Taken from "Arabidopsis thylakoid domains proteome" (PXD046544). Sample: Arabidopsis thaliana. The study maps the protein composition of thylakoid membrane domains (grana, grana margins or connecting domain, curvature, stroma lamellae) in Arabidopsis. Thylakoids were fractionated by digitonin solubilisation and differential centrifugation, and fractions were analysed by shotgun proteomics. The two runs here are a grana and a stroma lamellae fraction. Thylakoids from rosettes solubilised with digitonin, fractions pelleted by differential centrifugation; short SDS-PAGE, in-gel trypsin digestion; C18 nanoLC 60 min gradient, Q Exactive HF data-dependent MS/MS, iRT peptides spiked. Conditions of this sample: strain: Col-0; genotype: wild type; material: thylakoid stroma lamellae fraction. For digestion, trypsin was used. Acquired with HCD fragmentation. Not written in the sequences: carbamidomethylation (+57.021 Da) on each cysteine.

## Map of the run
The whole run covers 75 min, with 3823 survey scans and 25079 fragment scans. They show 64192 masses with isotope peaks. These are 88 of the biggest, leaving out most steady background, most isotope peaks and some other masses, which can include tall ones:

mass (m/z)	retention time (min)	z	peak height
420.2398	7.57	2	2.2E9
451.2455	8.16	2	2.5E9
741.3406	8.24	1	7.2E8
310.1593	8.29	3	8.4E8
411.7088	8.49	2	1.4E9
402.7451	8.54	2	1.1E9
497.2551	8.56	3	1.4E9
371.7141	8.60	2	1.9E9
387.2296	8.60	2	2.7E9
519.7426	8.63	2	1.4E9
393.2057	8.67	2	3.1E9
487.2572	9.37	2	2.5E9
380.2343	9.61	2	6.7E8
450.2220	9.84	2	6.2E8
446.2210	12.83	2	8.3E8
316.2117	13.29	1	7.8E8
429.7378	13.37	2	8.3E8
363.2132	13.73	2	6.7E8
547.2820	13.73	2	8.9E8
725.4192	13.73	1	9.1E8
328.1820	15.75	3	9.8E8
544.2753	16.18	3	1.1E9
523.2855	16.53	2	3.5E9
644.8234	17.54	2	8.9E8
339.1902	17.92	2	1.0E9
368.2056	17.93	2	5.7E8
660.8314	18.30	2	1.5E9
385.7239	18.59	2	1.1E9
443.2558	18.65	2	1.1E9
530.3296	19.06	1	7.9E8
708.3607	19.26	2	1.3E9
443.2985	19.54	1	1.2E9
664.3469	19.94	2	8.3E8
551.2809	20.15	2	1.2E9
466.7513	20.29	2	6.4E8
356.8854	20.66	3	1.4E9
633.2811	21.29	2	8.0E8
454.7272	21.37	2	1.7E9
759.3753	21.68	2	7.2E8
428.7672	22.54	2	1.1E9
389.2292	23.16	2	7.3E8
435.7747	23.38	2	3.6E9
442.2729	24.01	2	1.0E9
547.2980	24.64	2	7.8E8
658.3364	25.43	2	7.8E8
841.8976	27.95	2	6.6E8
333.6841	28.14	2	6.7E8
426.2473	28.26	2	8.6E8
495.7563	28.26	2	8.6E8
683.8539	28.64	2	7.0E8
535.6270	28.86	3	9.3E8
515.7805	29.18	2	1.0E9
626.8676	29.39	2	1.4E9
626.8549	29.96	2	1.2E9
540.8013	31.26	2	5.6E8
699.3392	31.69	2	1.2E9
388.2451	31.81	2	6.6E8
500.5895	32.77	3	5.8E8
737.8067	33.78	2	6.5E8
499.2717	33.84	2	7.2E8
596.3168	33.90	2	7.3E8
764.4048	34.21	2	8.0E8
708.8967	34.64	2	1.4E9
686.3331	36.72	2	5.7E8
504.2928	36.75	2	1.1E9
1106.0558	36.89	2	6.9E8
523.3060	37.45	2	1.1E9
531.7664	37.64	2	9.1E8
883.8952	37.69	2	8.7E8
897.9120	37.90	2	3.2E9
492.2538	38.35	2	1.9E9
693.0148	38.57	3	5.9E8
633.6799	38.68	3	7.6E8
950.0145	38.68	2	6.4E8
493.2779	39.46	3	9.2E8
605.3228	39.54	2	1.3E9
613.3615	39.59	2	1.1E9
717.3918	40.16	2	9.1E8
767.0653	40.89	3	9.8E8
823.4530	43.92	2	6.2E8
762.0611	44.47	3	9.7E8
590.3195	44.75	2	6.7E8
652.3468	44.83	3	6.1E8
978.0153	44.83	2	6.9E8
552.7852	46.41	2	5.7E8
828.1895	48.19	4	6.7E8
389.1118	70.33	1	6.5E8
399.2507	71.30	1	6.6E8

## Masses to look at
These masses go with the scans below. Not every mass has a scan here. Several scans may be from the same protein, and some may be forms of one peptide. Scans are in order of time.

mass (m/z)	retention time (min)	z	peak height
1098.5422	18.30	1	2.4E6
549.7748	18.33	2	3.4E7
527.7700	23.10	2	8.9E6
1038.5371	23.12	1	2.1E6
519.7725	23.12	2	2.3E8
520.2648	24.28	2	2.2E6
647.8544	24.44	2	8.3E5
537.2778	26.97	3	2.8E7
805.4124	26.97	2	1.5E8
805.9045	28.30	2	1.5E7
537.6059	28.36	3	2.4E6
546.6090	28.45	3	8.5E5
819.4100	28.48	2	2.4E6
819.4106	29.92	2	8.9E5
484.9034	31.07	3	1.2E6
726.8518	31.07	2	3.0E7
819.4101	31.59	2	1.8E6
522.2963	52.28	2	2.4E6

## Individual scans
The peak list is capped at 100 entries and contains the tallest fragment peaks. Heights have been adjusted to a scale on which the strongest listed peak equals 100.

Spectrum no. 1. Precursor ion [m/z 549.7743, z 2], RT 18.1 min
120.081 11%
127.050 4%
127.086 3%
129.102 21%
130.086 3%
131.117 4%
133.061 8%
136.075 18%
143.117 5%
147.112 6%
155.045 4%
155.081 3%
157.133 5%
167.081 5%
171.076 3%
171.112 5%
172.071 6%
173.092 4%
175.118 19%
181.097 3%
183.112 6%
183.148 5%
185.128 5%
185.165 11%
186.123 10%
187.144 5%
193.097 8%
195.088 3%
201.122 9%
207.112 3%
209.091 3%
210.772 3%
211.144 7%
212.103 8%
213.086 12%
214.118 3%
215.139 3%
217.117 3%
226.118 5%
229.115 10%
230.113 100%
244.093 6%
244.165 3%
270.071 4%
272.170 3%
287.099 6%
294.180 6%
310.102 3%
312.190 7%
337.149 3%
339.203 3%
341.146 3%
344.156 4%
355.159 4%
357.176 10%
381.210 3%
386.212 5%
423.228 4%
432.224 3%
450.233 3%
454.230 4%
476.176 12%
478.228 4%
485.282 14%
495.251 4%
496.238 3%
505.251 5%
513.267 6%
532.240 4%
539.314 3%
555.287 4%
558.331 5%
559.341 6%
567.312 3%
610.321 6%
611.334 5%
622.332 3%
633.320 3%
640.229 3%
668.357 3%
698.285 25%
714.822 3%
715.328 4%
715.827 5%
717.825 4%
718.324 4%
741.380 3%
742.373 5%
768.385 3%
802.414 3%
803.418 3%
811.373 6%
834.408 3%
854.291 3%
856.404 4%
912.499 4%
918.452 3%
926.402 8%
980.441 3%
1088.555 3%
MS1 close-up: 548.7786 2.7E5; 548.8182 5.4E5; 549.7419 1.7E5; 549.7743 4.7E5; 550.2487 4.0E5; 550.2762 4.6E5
Likeliest peptide: LDQPLTSNPN - 0.99
Peak identities:
m/z 133.061: y1
m/z 230.113: y2
m/z 344.156: y3
m/z 532.240: y5
m/z 742.373: y7
m/z 229.115: b2
m/z 357.176: b3
m/z 454.230: b4
m/z 567.312: b5
m/z 668.357: b6
m/z 212.103: y2-H2O
m/z 213.086: y2-NH3
m/z 201.122: a2
m/z 539.314: a5
m/z 294.180: internal-PLT-H2O
m/z 312.190: internal-PLT
m/z 339.203: internal-QPL
m/z 341.146: internal-DQP
m/z 513.267: internal-PLTSN
m/z 610.321: internal-PLTSNP

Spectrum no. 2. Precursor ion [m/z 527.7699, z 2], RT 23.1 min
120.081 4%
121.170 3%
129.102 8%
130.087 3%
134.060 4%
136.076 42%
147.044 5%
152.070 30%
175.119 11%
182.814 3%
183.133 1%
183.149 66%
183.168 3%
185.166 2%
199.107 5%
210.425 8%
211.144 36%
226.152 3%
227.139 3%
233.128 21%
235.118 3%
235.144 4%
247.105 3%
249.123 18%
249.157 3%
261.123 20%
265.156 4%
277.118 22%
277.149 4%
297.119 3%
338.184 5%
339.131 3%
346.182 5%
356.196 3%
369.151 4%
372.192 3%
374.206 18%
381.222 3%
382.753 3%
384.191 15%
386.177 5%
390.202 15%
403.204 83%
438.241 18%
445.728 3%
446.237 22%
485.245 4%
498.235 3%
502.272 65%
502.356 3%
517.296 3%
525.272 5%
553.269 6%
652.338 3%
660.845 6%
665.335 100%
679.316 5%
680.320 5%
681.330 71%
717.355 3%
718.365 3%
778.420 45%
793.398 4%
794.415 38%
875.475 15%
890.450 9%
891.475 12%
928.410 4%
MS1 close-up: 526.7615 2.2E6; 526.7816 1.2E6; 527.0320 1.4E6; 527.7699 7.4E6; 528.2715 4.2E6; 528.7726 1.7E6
Likeliest peptide: YP[Oxidation]IYVGGNR - 0.70
Peak identities:
m/z 175.119: y1
m/z 346.182: y3
m/z 403.204: y4
m/z 502.272: y5
m/z 665.335: y6
m/z 778.420: y7
m/z 891.475: y8
m/z 446.237: y8^2+
m/z 277.118: b2
m/z 390.202: b3
m/z 553.269: b4
m/z 652.338: b5
m/z 386.177: y4-NH3
m/z 485.245: y5-NH3
m/z 372.192: b3-H2O
m/z 249.123: a2
m/z 525.272: a4
m/z 227.139: internal-P[Oxidation]I
m/z 136.076: Y immonium

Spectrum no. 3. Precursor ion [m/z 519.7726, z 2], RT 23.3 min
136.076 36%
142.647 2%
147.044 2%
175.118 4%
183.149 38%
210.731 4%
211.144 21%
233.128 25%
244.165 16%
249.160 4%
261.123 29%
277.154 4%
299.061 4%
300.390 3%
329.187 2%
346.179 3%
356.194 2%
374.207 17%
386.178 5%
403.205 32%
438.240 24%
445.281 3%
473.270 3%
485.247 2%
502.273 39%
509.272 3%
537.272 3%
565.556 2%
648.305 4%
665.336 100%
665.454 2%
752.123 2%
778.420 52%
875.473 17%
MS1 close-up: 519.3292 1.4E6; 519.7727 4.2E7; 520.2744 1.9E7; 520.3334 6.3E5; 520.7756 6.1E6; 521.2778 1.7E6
Likeliest peptide: YPIYVGGNR - 0.99
Peak identities:
m/z 175.118: y1
m/z 346.179: y3
m/z 403.205: y4
m/z 502.273: y5
m/z 665.336: y6
m/z 778.420: y7
m/z 875.473: y8
m/z 438.240: y8^2+
m/z 261.123: b2
m/z 374.207: b3
m/z 537.272: b4
m/z 386.178: y4-NH3
m/z 485.247: y5-NH3
m/z 648.305: y6-NH3
m/z 356.194: b3-H2O
m/z 233.128: a2
m/z 183.149: internal-PI-CO
m/z 211.144: internal-PI
m/z 249.160: internal-IY-CO
m/z 277.154: internal-IY
m/z 136.076: Y immonium

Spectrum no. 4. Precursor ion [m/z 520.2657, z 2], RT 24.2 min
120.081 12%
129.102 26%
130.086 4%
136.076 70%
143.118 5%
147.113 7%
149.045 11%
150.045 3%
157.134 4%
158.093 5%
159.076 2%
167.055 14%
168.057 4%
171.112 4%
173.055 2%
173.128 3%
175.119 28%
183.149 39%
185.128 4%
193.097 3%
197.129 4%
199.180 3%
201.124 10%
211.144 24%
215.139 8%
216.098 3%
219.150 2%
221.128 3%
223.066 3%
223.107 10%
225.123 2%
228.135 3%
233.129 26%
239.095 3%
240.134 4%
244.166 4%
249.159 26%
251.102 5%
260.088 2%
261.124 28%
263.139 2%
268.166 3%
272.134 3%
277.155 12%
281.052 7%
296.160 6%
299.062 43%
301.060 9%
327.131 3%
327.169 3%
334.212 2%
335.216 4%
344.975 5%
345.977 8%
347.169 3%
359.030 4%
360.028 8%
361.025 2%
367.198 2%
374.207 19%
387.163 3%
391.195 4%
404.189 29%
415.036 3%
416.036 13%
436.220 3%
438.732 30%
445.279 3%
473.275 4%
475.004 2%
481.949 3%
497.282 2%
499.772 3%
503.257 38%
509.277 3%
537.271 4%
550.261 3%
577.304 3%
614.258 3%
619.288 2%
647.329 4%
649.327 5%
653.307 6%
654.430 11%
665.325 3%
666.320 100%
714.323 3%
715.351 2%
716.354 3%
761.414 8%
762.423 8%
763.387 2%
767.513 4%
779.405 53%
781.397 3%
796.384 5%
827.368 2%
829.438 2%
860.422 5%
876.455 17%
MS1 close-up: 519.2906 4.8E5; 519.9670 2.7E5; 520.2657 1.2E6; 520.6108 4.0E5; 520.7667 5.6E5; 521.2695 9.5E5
Compared with scan 3, this peptide measures about 0.99 Da heavier. Recurring here: scan 3's b2, b3, b4 and y1. Moved by the same mass: scan 3's y3 to 347.169, y4 to 404.189, y5 to 503.257, y6 to 666.320, y7 to 779.405.
Likeliest peptide: YPIYVGGN[Deamidated]R - 0.95
Peak identities:
m/z 175.119: y1
m/z 347.169: y3
m/z 404.189: y4
m/z 503.257: y5
m/z 666.320: y6
m/z 779.405: y7
m/z 876.455: y8
m/z 438.732: y8^2+
m/z 261.124: b2
m/z 374.207: b3
m/z 537.271: b4
m/z 158.093: y1-NH3
m/z 272.134: y2-H2O
m/z 387.163: y4-NH3
m/z 233.129: a2
m/z 509.277: a4
m/z 173.055: internal-GN[Deamidated]
m/z 183.149: internal-PI-CO
m/z 211.144: internal-PI
m/z 249.159: internal-IY-CO
m/z 263.139: internal-YV
m/z 277.155: internal-IY
m/z 473.275: internal-PIYV
m/z 136.076: Y immonium

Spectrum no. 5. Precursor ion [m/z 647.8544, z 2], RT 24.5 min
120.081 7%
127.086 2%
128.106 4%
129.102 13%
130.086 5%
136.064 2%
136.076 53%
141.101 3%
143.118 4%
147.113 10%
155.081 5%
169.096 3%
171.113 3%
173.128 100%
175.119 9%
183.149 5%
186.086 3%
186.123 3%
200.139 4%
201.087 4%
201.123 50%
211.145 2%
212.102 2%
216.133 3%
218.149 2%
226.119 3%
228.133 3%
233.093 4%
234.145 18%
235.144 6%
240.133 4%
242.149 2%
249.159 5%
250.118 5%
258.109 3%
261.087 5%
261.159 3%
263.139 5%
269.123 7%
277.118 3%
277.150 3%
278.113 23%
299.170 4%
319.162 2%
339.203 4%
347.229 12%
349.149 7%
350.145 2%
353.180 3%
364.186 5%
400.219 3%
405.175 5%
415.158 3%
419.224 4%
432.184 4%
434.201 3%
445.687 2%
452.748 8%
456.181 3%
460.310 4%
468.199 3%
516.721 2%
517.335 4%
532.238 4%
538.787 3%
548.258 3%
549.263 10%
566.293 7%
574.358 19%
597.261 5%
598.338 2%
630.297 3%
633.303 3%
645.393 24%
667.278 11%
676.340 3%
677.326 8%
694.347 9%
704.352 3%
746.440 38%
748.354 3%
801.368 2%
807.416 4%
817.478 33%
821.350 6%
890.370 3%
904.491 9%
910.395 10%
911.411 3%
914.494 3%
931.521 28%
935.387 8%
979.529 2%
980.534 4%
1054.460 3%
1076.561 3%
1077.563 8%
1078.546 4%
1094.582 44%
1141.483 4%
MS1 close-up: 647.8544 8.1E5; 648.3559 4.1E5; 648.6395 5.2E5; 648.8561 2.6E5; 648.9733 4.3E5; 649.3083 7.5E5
Likeliest peptide: TVYNATAGGIISK - 0.99
Peak identities:
m/z 147.113: y1
m/z 234.145: y2
m/z 347.229: y3
m/z 460.310: y4
m/z 517.335: y5
m/z 574.358: y6
m/z 645.393: y7
m/z 746.440: y8
m/z 817.478: y9
m/z 931.521: y10
m/z 1094.582: y11
m/z 201.123: b2
m/z 364.186: b3
m/z 549.263: b5
m/z 129.102: y1-H2O
m/z 130.086: y1-NH3
m/z 216.133: y2-H2O
m/z 914.494: y10-NH3
m/z 1077.563: y11-NH3
m/z 538.787: y11-H2O^2+
m/z 532.238: b5-NH3
m/z 173.128: a2
m/z 143.118: internal-GI-CO
m/z 171.113: internal-GI
m/z 186.086: internal-NA
m/z 228.133: internal-GGI
m/z 235.144: internal-VY-CO
m/z 250.118: internal-YN-CO
m/z 263.139: internal-VY
m/z 278.113: internal-YN
m/z 299.170: internal-AGGI
m/z 349.149: internal-YNA
m/z 136.076: Y immonium

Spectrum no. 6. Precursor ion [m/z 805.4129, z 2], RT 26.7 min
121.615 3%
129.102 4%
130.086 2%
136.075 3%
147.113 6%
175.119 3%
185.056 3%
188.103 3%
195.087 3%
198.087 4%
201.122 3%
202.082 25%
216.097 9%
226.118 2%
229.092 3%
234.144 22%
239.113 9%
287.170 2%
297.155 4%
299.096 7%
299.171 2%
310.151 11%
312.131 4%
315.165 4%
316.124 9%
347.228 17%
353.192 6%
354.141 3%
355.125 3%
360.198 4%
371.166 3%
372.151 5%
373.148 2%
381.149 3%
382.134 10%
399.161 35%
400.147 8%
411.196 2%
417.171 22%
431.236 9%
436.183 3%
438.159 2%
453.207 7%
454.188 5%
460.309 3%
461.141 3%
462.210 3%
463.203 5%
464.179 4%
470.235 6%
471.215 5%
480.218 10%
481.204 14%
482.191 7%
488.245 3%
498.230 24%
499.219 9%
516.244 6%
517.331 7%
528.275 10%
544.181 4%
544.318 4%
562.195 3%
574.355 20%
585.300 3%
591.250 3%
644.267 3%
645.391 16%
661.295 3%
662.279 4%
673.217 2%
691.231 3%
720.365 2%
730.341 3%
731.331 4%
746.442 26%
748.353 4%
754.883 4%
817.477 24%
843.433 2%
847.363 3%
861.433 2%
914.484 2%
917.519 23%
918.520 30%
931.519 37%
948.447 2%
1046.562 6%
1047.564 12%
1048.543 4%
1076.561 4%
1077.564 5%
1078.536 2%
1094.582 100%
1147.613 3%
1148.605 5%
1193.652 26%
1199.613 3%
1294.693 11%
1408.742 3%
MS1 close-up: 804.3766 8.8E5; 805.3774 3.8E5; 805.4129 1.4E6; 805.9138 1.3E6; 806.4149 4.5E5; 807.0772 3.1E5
Compared with scan 5, the neutral mass is about 315.12 Da heavier. Shared peaks include scan 5's y4, y5, y6, y7, y8, y9, y10 and y11. Moved by the same mass: that scan's b2 to 516.244 (b5 here).
Likeliest peptide: SNNTVYNATAGGIISK - 0.99
Peak identities:
m/z 147.113: y1
m/z 234.144: y2
m/z 347.228: y3
m/z 460.309: y4
m/z 517.331: y5
m/z 574.355: y6
m/z 645.391: y7
m/z 746.442: y8
m/z 817.477: y9
m/z 931.519: y10
m/z 1094.582: y11
m/z 1193.652: y12
m/z 1294.693: y13
m/z 1408.742: y14
m/z 202.082: b2
m/z 316.124: b3
m/z 417.171: b4
m/z 516.244: b5
m/z 129.102: y1-H2O
m/z 130.086: y1-NH3
m/z 914.484: y10-NH3
m/z 1076.561: y11-H2O
m/z 1077.564: y11-NH3
m/z 185.056: b2-NH3
m/z 299.096: b3-NH3
m/z 399.161: b4-H2O
m/z 400.147: b4-NH3
m/z 498.230: b5-H2O
m/z 499.219: b5-NH3
m/z 661.295: b6-H2O
m/z 662.279: b6-NH3
m/z 847.363: b8-NH3
m/z 488.245: a5
m/z 188.103: internal-NT-CO
m/z 198.087: internal-NT-H2O
m/z 201.122: internal-TV
m/z 216.097: internal-NT
m/z 229.092: internal-NN
m/z 297.155: internal-NTV-H2O
m/z 299.171: internal-AGGI
m/z 315.165: internal-NTV
m/z 136.075: Y immonium

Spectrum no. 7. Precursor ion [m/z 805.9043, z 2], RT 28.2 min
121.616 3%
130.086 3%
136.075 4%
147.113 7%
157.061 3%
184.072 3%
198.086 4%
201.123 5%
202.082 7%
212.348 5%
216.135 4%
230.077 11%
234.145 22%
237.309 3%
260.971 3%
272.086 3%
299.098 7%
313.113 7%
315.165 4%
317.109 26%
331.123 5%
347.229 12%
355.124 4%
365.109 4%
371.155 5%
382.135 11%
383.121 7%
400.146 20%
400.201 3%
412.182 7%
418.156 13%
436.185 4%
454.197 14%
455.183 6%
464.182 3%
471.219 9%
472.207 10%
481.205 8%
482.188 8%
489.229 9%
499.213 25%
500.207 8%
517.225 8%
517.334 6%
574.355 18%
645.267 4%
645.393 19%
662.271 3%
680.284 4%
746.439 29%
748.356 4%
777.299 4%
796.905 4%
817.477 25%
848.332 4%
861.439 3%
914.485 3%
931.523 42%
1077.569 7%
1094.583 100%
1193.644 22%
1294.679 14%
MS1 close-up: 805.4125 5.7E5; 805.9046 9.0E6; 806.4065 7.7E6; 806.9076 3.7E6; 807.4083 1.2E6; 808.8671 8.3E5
Compared with scan 6, the neutral mass is about 0.98 Da heavier. The peaks in common include that scan's y5, y6, y7, y8, y9, y10, y11 and y12. Shifted by that mass: that scan's b3 to 317.109, b4 to 418.156, b5 to 517.225.
Likeliest peptide: SNN[Deamidated]TVYNATAGGIISK - 0.95
Peak identities:
m/z 147.113: y1
m/z 234.145: y2
m/z 347.229: y3
m/z 517.334: y5
m/z 574.355: y6
m/z 645.393: y7
m/z 746.439: y8
m/z 817.477: y9
m/z 931.523: y10
m/z 1094.583: y11
m/z 1193.644: y12
m/z 202.082: b2
m/z 317.109: b3
m/z 418.156: b4
m/z 517.225: b5
m/z 680.284: b6
m/z 130.086: y1-NH3
m/z 216.135: y2-H2O
m/z 914.485: y10-NH3
m/z 184.072: b2-H2O
m/z 299.098: b3-H2O
m/z 400.146: b4-H2O
m/z 499.213: b5-H2O
m/z 662.271: b6-H2O
m/z 777.299: b7-NH3
m/z 489.229: a5
m/z 796.905: p-H2O^2+
m/z 201.123: internal-TV
m/z 230.077: internal-NN[Deamidated]
m/z 313.113: internal-NN[Deamidated]T-H2O
m/z 331.123: internal-NN[Deamidated]T
m/z 136.075: Y immonium

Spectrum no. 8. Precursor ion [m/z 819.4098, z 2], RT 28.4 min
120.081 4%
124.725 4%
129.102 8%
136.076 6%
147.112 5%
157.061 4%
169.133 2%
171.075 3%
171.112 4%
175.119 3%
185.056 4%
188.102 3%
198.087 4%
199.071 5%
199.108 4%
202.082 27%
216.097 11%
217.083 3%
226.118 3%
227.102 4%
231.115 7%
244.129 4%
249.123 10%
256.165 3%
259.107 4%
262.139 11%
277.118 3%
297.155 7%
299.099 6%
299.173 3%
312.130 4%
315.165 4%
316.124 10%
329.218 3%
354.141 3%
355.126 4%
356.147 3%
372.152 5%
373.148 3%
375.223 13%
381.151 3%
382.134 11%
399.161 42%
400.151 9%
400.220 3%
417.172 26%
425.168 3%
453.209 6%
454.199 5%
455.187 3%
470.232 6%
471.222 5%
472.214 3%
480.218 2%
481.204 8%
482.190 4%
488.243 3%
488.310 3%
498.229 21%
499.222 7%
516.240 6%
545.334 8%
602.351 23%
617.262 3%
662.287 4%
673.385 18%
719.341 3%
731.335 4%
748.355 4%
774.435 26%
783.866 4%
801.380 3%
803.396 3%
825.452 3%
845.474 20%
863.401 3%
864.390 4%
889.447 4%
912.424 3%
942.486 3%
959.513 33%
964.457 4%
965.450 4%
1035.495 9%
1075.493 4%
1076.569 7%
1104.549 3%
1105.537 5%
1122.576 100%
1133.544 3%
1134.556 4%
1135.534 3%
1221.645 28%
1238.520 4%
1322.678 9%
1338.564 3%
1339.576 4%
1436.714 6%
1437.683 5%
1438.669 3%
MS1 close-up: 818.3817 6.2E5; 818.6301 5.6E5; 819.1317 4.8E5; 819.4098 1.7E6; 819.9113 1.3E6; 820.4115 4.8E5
Compared with scan 6, the neutral mass is about 27.99 Da heavier. The peaks in common include scan 6's b2, b3, b4, b5 and y1. Shifted by that mass: scan 6's y2 to 262.139, y3 to 375.223, y4 to 488.310, y5 to 545.334, y6 to 602.351.
Likeliest peptide: SNNTVYNATAGGIIS[Formyl]K - 0.90
Peak identities:
m/z 147.112: y1
m/z 262.139: y2
m/z 375.223: y3
m/z 488.310: y4
m/z 545.334: y5
m/z 602.351: y6
m/z 673.385: y7
m/z 774.435: y8
m/z 845.474: y9
m/z 959.513: y10
m/z 1122.576: y11
m/z 1221.645: y12
m/z 202.082: b2
m/z 316.124: b3
m/z 417.172: b4
m/z 516.240: b5
m/z 864.390: b8
m/z 129.102: y1-H2O
m/z 244.129: y2-H2O
m/z 942.486: y10-NH3
m/z 185.056: b2-NH3
m/z 299.099: b3-NH3
m/z 399.161: b4-H2O
m/z 498.229: b5-H2O
m/z 488.243: a5
m/z 171.112: internal-GI
m/z 188.102: internal-NT-CO
m/z 198.087: internal-NT-H2O
m/z 216.097: internal-NT
m/z 297.155: internal-NTV-H2O
m/z 299.173: internal-AGGI
m/z 315.165: internal-NTV
m/z 136.076: Y immonium

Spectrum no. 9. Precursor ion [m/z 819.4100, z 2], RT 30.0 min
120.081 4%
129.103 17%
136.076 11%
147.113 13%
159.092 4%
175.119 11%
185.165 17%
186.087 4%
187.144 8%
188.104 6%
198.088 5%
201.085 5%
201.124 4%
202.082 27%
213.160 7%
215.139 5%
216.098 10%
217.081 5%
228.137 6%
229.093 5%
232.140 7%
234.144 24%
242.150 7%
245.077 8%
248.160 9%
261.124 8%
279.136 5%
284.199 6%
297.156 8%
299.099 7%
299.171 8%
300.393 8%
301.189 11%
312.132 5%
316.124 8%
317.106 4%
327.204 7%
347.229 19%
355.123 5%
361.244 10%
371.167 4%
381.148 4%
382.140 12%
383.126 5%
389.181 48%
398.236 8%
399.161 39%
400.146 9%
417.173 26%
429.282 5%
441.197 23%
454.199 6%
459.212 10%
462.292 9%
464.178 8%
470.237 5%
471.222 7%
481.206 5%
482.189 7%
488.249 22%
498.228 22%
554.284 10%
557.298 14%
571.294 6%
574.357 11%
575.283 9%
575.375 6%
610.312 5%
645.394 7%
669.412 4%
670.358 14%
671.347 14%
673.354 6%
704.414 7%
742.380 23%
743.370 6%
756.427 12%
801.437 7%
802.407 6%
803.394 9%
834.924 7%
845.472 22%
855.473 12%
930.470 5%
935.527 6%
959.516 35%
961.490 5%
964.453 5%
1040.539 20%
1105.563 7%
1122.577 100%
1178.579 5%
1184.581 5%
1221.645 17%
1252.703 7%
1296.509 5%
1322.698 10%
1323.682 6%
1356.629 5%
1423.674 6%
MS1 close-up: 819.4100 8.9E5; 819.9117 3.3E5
The same precursor as scan 8, but 2 min later. A modification may sit on another residue here, which would move the fragments between the two sites. Recurring here: that scan's b2, b3, b4, y1, y9, y10, y11 and y12.
Likeliest peptide: SNNTVYNAT[Formyl]AGGIISK - 0.90
Peak identities:
m/z 147.113: y1
m/z 234.144: y2
m/z 347.229: y3
m/z 574.357: y6
m/z 645.394: y7
m/z 845.472: y9
m/z 959.516: y10
m/z 1122.577: y11
m/z 1221.645: y12
m/z 1322.698: y13
m/z 202.082: b2
m/z 316.124: b3
m/z 417.173: b4
m/z 129.103: y1-H2O
m/z 756.427: y8-H2O
m/z 299.099: b3-NH3
m/z 399.161: b4-H2O
m/z 400.146: b4-NH3
m/z 498.228: b5-H2O
m/z 186.087: internal-AGG
m/z 284.199: internal-GII
m/z 299.171: internal-AGGI
m/z 136.076: Y immonium

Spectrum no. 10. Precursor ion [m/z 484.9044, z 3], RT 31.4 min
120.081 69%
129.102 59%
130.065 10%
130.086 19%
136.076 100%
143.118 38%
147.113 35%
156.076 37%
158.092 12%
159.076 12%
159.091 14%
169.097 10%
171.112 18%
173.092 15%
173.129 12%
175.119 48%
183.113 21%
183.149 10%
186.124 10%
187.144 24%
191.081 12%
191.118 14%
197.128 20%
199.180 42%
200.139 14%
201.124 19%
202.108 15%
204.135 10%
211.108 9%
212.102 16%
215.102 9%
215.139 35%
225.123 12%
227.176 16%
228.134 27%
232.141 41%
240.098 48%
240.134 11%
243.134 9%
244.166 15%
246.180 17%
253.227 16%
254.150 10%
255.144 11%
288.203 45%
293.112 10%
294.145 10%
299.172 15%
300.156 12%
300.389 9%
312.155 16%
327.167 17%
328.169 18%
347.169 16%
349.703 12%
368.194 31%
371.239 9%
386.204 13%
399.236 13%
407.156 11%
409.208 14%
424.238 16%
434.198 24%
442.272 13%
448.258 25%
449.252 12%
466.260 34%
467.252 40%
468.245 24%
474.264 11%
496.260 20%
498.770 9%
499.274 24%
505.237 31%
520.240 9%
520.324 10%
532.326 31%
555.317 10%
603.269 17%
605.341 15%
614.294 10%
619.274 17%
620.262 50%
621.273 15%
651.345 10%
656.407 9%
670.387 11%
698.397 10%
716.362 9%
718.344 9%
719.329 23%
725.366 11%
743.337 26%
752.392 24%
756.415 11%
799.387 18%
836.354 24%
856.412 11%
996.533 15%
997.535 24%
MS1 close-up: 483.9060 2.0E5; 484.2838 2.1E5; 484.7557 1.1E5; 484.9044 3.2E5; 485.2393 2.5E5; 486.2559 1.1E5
Likeliest peptide: GGYEITIVDASN[Deamidated]GR - 0.99
Peak identities:
m/z 175.119: y1
m/z 232.141: y2
m/z 347.169: y3
m/z 434.198: y4
m/z 505.237: y5
m/z 620.262: y6
m/z 719.329: y7
m/z 407.156: b4
m/z 520.240: b5
m/z 158.092: y1-NH3
m/z 716.362: b7-H2O
m/z 136.076: Y immonium

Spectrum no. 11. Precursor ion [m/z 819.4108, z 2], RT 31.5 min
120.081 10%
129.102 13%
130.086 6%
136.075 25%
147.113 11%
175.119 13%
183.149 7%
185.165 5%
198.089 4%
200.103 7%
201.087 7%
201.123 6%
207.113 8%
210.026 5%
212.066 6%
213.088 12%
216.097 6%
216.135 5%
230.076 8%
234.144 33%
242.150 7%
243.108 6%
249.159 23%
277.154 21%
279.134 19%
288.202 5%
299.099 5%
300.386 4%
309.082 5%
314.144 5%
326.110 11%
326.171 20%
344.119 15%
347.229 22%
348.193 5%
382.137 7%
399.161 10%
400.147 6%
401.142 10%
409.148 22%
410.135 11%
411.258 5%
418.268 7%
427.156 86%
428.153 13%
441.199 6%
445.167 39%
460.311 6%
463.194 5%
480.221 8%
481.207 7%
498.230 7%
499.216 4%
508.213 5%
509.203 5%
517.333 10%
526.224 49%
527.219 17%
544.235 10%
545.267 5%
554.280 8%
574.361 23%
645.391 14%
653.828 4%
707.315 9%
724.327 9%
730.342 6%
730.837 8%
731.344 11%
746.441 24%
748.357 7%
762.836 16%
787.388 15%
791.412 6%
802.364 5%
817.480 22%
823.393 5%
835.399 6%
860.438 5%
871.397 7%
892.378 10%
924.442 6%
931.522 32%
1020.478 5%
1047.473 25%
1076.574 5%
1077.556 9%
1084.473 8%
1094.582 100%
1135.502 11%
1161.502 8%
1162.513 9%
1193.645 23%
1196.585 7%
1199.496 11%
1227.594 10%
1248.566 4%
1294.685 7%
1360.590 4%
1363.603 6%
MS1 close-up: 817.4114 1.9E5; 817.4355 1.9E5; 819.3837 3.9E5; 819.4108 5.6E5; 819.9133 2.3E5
Same precursor as scan 9, but 2 min later. A modification may sit on another residue here, which would move the fragments between the two sites. Shared peaks include that scan's y1, y2, y3, y6 and y7.
Likeliest peptide: [Formyl]-SNNTVYNATAGGIISK - 0.80; or S[Formyl]NNTVYNATAGGIISK - 0.10
The fragments leave the site open.
Peak identities (best match):
m/z 147.113: y1
m/z 234.144: y2
m/z 347.229: y3
m/z 460.311: y4
m/z 517.333: y5
m/z 574.361: y6
m/z 645.391: y7
m/z 746.441: y8
m/z 817.480: y9
m/z 931.522: y10
m/z 1094.582: y11
m/z 1193.645: y12
m/z 1294.685: y13
m/z 230.076: b2
m/z 344.119: b3
m/z 445.167: b4
m/z 544.235: b5
m/z 892.378: b8
m/z 129.102: y1-H2O
m/z 130.086: y1-NH3
m/z 216.135: y2-H2O
m/z 1076.574: y11-H2O
m/z 1077.556: y11-NH3
m/z 212.066: b2-H2O
m/z 326.110: b3-H2O
m/z 427.156: b4-H2O
m/z 526.224: b5-H2O
m/z 198.089: internal-NT-H2O
m/z 201.123: internal-TV
m/z 216.097: internal-NT
m/z 136.075: Y immonium

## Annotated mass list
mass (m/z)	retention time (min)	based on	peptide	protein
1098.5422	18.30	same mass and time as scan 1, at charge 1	LDQPLTSNPN	petA
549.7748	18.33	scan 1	LDQPLTSNPN	petA
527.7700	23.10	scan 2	YP[Oxidation]IYVGGNR (uncertain)	petA, if the peptide is right
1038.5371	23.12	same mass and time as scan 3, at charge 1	YPIYVGGNR	petA
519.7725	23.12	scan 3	YPIYVGGNR	petA
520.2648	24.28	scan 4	YPIYVGGN[Deamidated]R	petA
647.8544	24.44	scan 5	TVYNATAGGIISK	petA
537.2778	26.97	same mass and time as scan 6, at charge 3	SNNTVYNATAGGIISK	petA
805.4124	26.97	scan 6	SNNTVYNATAGGIISK	petA
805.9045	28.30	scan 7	SNN[Deamidated]TVYNATAGGIISK	petA
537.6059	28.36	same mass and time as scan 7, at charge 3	SNN[Deamidated]TVYNATAGGIISK	petA
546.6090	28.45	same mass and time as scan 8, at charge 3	SNNTVYNATAGGIIS[Formyl]K	petA
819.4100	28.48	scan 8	SNNTVYNATAGGIIS[Formyl]K	petA
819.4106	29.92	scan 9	SNNTVYNAT[Formyl]AGGIISK	petA
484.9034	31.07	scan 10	GGYEITIVDASN[Deamidated]GR	petA
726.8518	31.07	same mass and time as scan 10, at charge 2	GGYEITIVDASN[Deamidated]GR	petA
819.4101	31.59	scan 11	[Formyl]-SNNTVYNATAGGIISK (site uncertain)	petA
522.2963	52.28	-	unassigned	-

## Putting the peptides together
- Scans 1, 3, 4, 5, 6, 7, 8, 9, 10 and 11: 5 peptides of Cytochrome f (petA, P56771). These scans cover residues 181-189, 201-216, 223-236 and 258-267 of its 320 residues. Scan 2 may belong here too.